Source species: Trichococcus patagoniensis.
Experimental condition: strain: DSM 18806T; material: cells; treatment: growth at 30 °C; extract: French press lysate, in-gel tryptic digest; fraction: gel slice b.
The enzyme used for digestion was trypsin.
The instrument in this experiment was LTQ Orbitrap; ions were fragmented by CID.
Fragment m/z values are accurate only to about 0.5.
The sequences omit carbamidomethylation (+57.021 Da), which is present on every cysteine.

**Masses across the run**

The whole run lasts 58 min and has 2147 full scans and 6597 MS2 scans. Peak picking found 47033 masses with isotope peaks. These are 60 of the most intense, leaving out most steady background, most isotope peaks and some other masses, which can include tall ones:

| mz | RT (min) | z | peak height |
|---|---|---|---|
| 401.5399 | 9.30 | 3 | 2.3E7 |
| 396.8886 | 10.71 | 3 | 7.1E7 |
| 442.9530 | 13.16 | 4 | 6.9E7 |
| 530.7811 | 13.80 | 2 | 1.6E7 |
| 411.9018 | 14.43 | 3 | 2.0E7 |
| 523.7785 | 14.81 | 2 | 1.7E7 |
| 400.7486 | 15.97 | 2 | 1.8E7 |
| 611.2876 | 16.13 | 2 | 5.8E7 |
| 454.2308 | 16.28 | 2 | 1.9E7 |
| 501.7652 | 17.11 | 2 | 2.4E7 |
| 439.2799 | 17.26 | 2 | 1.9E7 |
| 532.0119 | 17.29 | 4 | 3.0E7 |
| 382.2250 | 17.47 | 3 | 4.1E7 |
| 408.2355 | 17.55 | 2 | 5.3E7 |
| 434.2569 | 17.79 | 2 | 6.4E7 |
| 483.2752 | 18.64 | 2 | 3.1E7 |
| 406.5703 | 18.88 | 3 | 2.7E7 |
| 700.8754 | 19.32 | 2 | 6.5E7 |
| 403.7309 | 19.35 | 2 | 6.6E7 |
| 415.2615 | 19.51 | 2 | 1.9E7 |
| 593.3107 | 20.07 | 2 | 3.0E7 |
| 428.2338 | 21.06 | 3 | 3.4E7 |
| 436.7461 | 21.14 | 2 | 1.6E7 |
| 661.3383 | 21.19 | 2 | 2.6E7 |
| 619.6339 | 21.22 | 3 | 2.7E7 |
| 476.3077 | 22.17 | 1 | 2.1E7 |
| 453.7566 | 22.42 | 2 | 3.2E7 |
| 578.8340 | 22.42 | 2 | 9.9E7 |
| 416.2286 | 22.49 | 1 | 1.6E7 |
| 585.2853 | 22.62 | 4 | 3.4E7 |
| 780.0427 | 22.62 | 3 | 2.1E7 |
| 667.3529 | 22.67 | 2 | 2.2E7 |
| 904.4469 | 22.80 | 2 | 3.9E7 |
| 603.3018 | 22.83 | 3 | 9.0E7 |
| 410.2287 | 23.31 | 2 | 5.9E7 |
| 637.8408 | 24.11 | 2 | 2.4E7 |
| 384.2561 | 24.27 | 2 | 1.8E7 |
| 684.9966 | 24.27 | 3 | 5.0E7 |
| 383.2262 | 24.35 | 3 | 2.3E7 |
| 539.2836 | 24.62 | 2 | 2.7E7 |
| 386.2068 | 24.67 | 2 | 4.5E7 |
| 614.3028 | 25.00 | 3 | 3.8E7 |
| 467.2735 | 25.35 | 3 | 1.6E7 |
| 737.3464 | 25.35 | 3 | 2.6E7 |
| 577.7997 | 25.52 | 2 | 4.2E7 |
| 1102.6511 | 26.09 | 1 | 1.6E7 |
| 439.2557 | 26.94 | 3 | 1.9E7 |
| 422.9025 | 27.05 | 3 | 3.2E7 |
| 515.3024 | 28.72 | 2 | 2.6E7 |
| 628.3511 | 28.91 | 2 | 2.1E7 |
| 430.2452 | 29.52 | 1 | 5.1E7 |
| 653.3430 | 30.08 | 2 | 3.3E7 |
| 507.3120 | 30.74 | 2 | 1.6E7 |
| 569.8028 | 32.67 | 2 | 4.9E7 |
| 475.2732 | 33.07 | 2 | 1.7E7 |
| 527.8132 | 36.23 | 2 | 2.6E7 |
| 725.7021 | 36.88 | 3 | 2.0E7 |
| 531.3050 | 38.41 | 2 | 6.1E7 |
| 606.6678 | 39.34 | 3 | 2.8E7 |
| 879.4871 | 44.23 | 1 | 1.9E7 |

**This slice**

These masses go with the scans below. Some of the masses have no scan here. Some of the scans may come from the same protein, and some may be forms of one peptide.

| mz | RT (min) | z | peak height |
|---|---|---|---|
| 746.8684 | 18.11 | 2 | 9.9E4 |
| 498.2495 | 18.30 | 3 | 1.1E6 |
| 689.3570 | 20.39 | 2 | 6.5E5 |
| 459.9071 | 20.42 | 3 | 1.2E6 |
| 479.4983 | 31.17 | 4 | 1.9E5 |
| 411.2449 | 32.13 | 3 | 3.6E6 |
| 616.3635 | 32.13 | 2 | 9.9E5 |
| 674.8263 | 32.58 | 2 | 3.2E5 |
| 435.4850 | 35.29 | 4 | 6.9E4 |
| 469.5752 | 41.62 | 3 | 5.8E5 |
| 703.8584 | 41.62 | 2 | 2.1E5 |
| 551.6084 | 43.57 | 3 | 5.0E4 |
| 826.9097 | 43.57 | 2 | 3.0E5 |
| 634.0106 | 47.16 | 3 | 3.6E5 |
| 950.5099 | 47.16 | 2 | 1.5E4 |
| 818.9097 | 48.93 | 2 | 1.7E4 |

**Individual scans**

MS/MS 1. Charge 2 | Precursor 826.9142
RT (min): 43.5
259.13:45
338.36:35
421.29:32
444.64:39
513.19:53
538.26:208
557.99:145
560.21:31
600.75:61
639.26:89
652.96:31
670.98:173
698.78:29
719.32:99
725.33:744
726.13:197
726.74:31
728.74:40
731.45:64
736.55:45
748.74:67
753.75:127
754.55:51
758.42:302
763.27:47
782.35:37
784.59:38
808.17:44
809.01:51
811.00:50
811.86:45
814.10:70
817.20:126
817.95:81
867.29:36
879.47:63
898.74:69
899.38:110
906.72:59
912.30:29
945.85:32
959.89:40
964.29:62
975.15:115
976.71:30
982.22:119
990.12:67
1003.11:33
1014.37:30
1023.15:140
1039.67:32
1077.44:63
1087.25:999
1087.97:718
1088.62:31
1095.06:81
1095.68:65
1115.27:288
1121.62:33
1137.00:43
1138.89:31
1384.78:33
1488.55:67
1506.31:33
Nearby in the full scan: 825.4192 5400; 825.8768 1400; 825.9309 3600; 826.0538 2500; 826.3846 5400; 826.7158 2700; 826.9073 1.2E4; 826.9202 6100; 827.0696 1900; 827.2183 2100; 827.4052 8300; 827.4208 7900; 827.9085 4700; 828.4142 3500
Annotated peaks:
* 1087.25 = a10
* 1115.27 = b10
* 538.26 = y4
* 670.98 = b6
* 557.99 = b5
* 982.22 = y8
* 899.38 = b8
* 639.26 = y5
* 1095.06 = y9
* 1488.55 = b13-18
* 1077.44 = y9-18
* 964.29 = y8-18
* 867.29 = y7
* 1506.31 = b13
* 1014.37 = b9
Candidate peptides:
- SDIEILDLDTPM(+15.99)FK (prob. 0.99)
From: GMP synthase [glutamine-hydrolyzing] (guaA, A0A2T5IMV0)

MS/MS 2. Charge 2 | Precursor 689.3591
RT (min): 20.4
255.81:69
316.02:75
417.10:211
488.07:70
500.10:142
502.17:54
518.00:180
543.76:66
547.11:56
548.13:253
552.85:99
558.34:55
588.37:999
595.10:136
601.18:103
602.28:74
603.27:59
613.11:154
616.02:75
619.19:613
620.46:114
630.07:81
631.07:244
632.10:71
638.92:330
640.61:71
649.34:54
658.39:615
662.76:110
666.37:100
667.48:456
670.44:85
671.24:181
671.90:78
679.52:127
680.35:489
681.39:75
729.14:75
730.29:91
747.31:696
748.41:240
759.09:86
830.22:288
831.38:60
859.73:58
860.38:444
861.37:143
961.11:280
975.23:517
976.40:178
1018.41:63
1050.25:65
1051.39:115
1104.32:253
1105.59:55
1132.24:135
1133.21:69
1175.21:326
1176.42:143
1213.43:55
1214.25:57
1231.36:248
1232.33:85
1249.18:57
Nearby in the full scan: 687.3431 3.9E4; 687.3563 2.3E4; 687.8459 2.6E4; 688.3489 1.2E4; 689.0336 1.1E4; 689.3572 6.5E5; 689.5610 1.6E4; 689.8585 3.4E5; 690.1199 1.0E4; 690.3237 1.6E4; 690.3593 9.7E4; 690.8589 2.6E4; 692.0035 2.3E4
Annotated peaks:
* 588.37 = y11^2
* 747.31 = y7
* 619.19 = y6
* 975.23 = y9
* 680.35 = precursor-18^2
* 860.38 = y8
* 638.92 = y12^2
* 1175.21 = y11
* 830.22 = b8
* 961.11 = b9
* 548.13 = y5
* 1104.32 = y10
* 1231.36 = b12
* 631.07 = b6
* 748.41 = y7 13C
* 417.10 = y4
* 518.00 = b5
* 976.40 = y9 13C
* 613.11 = b6-18
* 861.37 = y8 13C
* 500.10 = b5-18
* 1132.24 = b11
* 552.85 = y10^2
* 730.29 = y7-17
* 759.09 = b7
* 1232.33 = b12 13C
* 729.14 = y7-18
* 632.10 = b6 13C
* 488.07 = y9^2
* 255.81 = b3-18
* 1133.21 = b11 13C
* 1018.41 = b10
* 831.38 = b8 13C
* 1214.25 = b12-17
* 1213.43 = b12-18
Candidate peptides:
- TTAEDIKAMGNVK (prob. 0.99)
From: GMP synthase [glutamine-hydrolyzing] (guaA, A0A2T5IMV0)

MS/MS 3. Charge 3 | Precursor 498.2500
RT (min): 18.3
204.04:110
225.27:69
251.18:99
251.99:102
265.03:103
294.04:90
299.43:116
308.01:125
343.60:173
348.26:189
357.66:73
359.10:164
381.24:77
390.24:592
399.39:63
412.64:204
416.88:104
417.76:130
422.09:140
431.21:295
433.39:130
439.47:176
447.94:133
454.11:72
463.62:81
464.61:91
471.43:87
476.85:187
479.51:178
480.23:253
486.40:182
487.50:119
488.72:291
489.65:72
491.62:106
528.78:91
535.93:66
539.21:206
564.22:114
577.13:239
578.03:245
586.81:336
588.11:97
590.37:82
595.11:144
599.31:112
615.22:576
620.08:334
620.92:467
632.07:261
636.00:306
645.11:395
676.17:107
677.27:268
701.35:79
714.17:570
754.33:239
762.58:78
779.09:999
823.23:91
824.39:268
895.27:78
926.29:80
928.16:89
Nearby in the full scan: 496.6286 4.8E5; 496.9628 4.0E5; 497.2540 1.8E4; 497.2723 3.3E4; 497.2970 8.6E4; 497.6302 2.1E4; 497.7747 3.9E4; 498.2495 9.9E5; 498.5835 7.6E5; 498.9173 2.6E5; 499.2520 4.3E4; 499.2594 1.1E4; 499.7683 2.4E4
Annotated peaks:
* 779.09 = y7
* 390.24 = y7^2
* 615.22 = b6
* 714.17 = b7
* 645.11 = b12^2
* 586.81 = b11-18^2
* 632.07 = y6
* 539.21 = b10^2
* 439.47 = y8^2
* 308.01 = b6^2
* 204.04 = y2
* 381.24 = y7-18^2
* 357.66 = b7^2
Candidate peptides:
- KGEGDQVM(+15.99)ESLVGK (prob. 0.99)
From: GMP synthase [glutamine-hydrolyzing] (guaA, A0A2T5IMV0)

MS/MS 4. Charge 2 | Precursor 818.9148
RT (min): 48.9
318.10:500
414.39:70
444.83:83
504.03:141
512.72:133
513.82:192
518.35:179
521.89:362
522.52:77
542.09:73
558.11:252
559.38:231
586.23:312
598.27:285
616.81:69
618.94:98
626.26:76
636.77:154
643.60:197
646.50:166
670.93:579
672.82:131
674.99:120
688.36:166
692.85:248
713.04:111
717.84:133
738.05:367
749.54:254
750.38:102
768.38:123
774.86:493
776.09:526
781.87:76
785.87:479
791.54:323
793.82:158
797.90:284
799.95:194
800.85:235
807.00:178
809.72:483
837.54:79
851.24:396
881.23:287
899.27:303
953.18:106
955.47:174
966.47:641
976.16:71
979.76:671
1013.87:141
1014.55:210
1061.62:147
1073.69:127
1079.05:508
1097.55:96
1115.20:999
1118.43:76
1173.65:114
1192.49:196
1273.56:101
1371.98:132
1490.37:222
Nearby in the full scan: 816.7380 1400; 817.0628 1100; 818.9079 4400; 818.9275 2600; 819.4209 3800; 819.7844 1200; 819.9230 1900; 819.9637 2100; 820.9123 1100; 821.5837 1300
Against scan 1, this peptide measures about 16.00 Da lighter. Shared peaks include that scan's b5, b6, b8 and b10. Moved by the same mass: scan 1's b13 to 1490.37, y4 to 521.89, y7 to 851.24, y8 to 966.47, y9 to 1079.05.
Annotated peaks:
* 1115.20 = b10
* 966.47 = y8
* 670.93 = b6
* 1079.05 = y9
* 809.72 = precursor-18^2
* 851.24 = y7
* 738.05 = y6
* 521.89 = y4
* 899.27 = b8
* 881.23 = b8-18
* 558.11 = b5
* 1490.37 = b13
* 1192.49 = y10
* 504.03 = y4-18
* 717.84 = y12^2
* 444.83 = b4
Candidate peptides:
- SDIEILDLDTPMFK (prob. 0.99)
From: GMP synthase [glutamine-hydrolyzing] (guaA, A0A2T5IMV0)

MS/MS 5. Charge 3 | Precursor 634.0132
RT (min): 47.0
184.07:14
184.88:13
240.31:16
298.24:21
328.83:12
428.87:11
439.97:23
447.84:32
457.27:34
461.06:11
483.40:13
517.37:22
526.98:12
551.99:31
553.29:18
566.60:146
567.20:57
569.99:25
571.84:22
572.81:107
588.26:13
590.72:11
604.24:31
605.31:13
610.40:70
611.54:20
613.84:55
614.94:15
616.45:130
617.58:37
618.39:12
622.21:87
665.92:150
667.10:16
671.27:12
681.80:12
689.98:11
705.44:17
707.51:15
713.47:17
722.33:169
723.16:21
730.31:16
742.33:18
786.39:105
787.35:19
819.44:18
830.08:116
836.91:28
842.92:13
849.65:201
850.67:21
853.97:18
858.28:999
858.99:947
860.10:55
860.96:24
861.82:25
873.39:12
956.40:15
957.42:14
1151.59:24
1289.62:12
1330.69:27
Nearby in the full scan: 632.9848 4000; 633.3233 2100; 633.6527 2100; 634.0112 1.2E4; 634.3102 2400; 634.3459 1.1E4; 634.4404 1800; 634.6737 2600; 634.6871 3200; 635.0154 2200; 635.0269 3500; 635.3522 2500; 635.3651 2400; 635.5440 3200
Annotated peaks:
* 858.28 = y15^2
* 849.65 = y15-18^2
* 722.33 = y12^2 or b13^2
* 665.92 = y11^2
* 830.08 = y14^2
* 572.81 = y15^3
* 786.39 = y13^2
* 610.40 = y16^3
* 457.27 = b5
* 1330.69 = y11
* 298.24 = y5^2
Candidate peptides:
- AIGSQLTCIFVDHGLLR (prob. 0.99)
From: GMP synthase [glutamine-hydrolyzing] (guaA, A0A2T5IMV0)

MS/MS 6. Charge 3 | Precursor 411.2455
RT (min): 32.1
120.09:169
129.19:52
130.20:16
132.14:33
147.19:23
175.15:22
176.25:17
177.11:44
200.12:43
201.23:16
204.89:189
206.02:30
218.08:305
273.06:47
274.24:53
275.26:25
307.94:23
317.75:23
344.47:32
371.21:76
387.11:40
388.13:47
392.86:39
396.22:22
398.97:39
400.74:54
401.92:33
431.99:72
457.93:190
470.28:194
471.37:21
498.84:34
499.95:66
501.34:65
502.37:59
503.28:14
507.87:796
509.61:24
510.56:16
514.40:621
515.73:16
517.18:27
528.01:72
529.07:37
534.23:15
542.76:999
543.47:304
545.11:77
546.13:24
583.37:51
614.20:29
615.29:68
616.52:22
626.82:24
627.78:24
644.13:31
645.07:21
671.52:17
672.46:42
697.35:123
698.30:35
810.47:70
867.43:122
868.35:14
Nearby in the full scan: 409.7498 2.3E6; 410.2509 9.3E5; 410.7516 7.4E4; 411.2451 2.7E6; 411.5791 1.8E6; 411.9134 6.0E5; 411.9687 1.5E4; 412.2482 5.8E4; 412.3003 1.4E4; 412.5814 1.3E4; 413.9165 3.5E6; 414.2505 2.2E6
Annotated peaks:
* 542.76 = y10^2
* 507.87 = b9^2
* 514.40 = y9^2
* 218.08 = y2
* 543.47 = b10^2
* 457.93 = y8^2
* 204.89 = b2
* 120.09 = imm F
* 545.11 = b5
* 644.13 = b6
* 546.13 = b5 13C
Candidate peptides:
- FGLNIVRVDAK (prob. 0.99)
From: GMP synthase [glutamine-hydrolyzing] (guaA, A0A2T5IMV0)

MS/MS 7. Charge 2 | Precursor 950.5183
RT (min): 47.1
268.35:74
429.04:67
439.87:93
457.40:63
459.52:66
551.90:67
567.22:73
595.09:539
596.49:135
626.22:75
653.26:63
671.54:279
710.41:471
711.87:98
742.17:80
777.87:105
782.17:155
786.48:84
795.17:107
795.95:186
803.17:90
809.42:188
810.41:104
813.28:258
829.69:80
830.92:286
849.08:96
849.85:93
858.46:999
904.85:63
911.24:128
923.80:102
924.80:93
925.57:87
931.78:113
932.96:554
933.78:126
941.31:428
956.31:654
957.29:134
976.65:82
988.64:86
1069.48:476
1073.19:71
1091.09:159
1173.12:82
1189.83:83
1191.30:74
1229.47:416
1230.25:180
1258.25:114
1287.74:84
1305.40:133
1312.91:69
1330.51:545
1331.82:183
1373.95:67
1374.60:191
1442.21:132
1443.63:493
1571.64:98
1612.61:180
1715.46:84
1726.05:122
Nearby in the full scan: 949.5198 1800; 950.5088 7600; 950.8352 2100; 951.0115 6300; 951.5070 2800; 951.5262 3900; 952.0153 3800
The same neutral mass as scan 5, in a different charge state and at about the same time. Recurring here: that scan's y11, y13^2, y14^2 and y15^2.
Annotated peaks:
* 858.46 = y15^2
* 956.31 = y8
* 1330.51 = y11
* 595.09 = y5
* 1443.63 = y12
* 1069.48 = y9
* 710.41 = y6
* 941.31 = precursor-18^2
* 1229.47 = y10
* 813.28 = b8-18
* 809.42 = y7
* 1612.61 = b15
* 957.29 = y8 13C
* 1305.40 = b12
* 810.41 = y7 13C
* 1571.64 = y13
* 439.87 = b5-17
* 786.48 = y13^2
* 829.69 = y14^2
* 1073.19 = b10-18
* 551.90 = b6-18
* 429.04 = a5
* 653.26 = b7-18
Candidate peptides:
- AIGSQLTCIFVDHGLLR (prob. 0.99)
From: GMP synthase [glutamine-hydrolyzing] (guaA, A0A2T5IMV0)

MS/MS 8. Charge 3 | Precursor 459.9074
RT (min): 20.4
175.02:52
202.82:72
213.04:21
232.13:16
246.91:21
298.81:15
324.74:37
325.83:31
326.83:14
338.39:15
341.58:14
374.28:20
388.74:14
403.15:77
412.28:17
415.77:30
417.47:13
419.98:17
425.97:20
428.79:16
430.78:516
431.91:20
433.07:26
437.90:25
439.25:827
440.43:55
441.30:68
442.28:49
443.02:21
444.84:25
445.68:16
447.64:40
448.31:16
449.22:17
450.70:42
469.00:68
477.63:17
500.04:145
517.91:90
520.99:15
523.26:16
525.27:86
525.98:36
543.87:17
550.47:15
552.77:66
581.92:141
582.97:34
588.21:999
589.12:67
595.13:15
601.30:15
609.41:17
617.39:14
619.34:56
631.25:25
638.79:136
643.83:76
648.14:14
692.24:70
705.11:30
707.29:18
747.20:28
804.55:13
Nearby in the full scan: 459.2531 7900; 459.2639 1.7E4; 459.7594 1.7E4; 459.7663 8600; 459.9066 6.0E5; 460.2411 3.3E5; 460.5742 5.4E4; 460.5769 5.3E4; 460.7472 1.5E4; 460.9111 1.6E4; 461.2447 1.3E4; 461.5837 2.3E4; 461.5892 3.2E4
The same neutral mass as scan 2, at another charge and at about the same time. The peaks in common include that scan's b5, b6, y6, y7, y10^2, y11^2 and y12^2.
Annotated peaks:
* 588.21 = y11^2
* 430.78 = y8^2
* 500.04 = b5-18
* 638.79 = y12^2
* 517.91 = b5
* 403.15 = b4
* 552.77 = y10^2
* 619.34 = y6
* 175.02 = a2
* 415.77 = b8^2
* 747.20 = y7
* 631.25 = b6
Candidate peptides:
- TTAEDIKAMGNVK (prob. 0.99)
From: GMP synthase [glutamine-hydrolyzing] (guaA, A0A2T5IMV0)

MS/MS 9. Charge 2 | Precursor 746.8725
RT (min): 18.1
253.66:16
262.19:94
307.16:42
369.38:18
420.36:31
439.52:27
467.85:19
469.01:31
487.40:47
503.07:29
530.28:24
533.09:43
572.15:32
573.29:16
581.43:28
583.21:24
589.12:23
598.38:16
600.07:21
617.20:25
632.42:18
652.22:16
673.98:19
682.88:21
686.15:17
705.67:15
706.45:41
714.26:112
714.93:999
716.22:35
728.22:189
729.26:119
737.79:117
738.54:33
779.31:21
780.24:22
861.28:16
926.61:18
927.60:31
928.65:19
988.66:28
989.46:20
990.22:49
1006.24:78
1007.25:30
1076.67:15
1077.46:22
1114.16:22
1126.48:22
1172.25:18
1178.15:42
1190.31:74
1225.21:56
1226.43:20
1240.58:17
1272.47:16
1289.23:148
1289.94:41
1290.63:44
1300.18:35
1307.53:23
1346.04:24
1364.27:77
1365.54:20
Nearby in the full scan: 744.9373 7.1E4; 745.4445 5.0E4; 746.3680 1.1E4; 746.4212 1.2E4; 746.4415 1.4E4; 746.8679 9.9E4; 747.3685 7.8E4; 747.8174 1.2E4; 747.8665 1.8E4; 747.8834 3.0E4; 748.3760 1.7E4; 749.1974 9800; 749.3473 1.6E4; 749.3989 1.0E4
The same neutral mass as scan 3, in a different charge state and at about the same time. The peaks in common include scan 3's b7, y7 and y8^2.
Annotated peaks:
* 1289.23 = b12
* 737.79 = precursor-18^2
* 714.26 = b7
* 1006.24 = y9
* 1190.31 = b11
* 990.22 = b9
* 469.01 = b5-18
* 1007.25 = y9 13C
* 503.07 = y5
* 439.52 = y8^2
* 1307.53 = y12
* 779.31 = y7
Candidate peptides:
- KGEGDQVM(+15.99)ESLVGK (prob. 0.99)
From: GMP synthase [glutamine-hydrolyzing] (guaA, A0A2T5IMV0)

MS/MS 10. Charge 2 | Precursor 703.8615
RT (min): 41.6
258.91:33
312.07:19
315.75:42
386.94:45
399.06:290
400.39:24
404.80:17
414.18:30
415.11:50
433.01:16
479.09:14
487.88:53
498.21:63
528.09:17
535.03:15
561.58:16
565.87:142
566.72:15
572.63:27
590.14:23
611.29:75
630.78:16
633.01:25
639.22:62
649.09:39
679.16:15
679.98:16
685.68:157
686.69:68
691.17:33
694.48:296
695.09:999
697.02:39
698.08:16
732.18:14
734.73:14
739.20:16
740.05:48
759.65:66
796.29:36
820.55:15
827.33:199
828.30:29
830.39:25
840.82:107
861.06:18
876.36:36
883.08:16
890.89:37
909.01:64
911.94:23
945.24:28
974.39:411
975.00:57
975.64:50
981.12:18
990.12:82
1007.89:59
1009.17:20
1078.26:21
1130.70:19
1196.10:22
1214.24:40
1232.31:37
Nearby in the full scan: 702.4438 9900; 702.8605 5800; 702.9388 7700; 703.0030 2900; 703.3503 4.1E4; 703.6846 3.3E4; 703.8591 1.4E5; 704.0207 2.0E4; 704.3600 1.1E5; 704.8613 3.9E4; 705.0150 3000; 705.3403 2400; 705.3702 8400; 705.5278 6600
Annotated peaks:
* 695.09 = precursor-18^2
* 974.39 = y8
* 399.06 = y3
* 827.33 = y7
* 565.87 = y10^2
* 611.29 = y5
* 498.21 = y4
* 487.88 = y8^2
* 415.11 = b4-18
* 796.29 = b7
* 414.18 = y7^2
* 828.30 = y7 13C
* 312.07 = y2
Candidate peptides:
- EFGVFSELVSHR (prob. 0.99)
From: GMP synthase [glutamine-hydrolyzing] (guaA, A0A2T5IMV0)

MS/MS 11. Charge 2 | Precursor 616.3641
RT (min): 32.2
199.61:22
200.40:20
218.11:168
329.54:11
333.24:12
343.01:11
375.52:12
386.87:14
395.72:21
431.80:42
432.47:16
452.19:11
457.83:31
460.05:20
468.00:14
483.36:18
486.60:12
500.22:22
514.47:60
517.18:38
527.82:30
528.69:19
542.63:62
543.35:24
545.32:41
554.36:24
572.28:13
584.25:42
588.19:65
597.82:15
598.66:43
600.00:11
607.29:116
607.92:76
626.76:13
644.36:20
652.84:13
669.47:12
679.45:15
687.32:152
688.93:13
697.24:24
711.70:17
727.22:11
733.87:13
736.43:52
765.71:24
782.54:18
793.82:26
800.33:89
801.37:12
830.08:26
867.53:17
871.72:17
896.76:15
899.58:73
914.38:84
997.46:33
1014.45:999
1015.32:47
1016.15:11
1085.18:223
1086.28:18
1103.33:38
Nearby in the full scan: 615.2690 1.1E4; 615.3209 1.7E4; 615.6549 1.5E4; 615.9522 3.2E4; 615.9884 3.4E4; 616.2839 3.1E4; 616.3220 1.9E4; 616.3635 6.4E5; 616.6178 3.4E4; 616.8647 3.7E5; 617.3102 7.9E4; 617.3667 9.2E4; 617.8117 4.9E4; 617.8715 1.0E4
The same neutral mass as scan 6, at another charge and at about the same time. Recurring here: scan 6's b5, b6, y2, y8^2 and y9^2.
Annotated peaks:
* 1014.45 = b9
* 1085.18 = b10
* 218.11 = y2
* 687.32 = y6
* 607.29 = precursor-18^2
* 800.33 = y7 or b7
* 914.38 = y8
* 899.58 = b8
* 588.19 = y5
* 514.47 = y9^2
* 1015.32 = b9 13C
* 545.32 = b5
* 517.18 = a5
* 997.46 = b9-17
* 457.83 = y8^2
* 644.36 = b6
* 1086.28 = b10 13C
Candidate peptides:
- FGLNIVRVDAK (prob. 0.99)
From: GMP synthase [glutamine-hydrolyzing] (guaA, A0A2T5IMV0)

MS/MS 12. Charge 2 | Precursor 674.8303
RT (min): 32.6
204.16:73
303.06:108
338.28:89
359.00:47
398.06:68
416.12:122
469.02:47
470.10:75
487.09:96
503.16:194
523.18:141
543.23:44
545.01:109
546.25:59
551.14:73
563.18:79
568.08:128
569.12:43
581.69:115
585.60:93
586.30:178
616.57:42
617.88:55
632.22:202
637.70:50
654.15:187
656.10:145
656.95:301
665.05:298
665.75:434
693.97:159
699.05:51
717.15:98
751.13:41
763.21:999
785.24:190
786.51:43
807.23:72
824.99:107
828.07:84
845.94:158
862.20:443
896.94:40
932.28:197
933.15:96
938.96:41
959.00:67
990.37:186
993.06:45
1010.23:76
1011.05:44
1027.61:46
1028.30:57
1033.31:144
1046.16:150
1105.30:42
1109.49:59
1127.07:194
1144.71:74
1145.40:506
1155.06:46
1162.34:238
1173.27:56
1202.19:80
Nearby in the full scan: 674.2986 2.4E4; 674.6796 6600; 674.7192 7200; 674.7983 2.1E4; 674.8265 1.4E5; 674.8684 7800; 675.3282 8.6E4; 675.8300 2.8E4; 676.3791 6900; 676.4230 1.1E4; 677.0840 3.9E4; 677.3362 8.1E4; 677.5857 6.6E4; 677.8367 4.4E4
Relative to scan 9, the neutral mass is about 144.08 Da lighter. Shared peaks include that scan's y5. Moved by the same mass: scan 9's b11 to 1046.16 (b10 here), b12 to 1145.40 (b11 here), y9 to 862.20 (y8 here).
Annotated peaks:
* 763.21 = y7
* 1145.40 = b11
* 862.20 = y8
* 665.75 = precursor-18^2
* 1162.34 = y11
* 632.22 = y6
* 503.16 = y5
* 990.37 = y9
* 1046.16 = b10
* 568.08 = b6-18
* 416.12 = y4
* 581.69 = y11^2
* 303.06 = y3
* 717.15 = b7
* 487.09 = b5
* 828.07 = b8-18
* 470.10 = b5-17
* 398.06 = y4-18
* 1028.30 = b10-18
* 699.05 = b7-18
* 469.02 = b5-18
* 359.00 = b4
* 1105.30 = y10
Candidate peptides:
- GEGDQVMESLVGK (prob. 0.99)
From: GMP synthase [glutamine-hydrolyzing] (guaA, A0A2T5IMV0)

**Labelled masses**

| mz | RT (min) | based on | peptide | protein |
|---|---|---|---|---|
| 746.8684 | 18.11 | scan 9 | KGEGDQVM(+15.99)ESLVGK | guaA |
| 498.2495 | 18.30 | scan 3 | KGEGDQVM(+15.99)ESLVGK | guaA |
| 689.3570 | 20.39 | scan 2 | TTAEDIKAMGNVK | guaA |
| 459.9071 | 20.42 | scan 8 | TTAEDIKAMGNVK | guaA |
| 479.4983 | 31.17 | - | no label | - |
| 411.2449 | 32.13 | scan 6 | FGLNIVRVDAK | guaA |
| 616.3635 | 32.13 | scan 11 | FGLNIVRVDAK | guaA |
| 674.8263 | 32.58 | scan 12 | GEGDQVMESLVGK | guaA |
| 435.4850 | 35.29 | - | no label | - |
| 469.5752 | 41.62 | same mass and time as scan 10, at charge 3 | EFGVFSELVSHR | guaA |
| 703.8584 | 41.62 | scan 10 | EFGVFSELVSHR | guaA |
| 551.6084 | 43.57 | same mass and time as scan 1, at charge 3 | SDIEILDLDTPM(+15.99)FK | guaA |
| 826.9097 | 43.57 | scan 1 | SDIEILDLDTPM(+15.99)FK | guaA |
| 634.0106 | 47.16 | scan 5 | AIGSQLTCIFVDHGLLR | guaA |
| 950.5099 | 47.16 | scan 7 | AIGSQLTCIFVDHGLLR | guaA |
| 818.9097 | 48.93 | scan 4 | SDIEILDLDTPMFK | guaA |

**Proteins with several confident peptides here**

- Scans 1, 2, 3, 4, 5, 6, 7, 8, 9, 10, 11 and 12: 7 peptides of GMP synthase [glutamine-hydrolyzing] (guaA, A0A2T5IMV0). These scans cover residues 30-54, 113-126 and 245-286 of its 517 residues.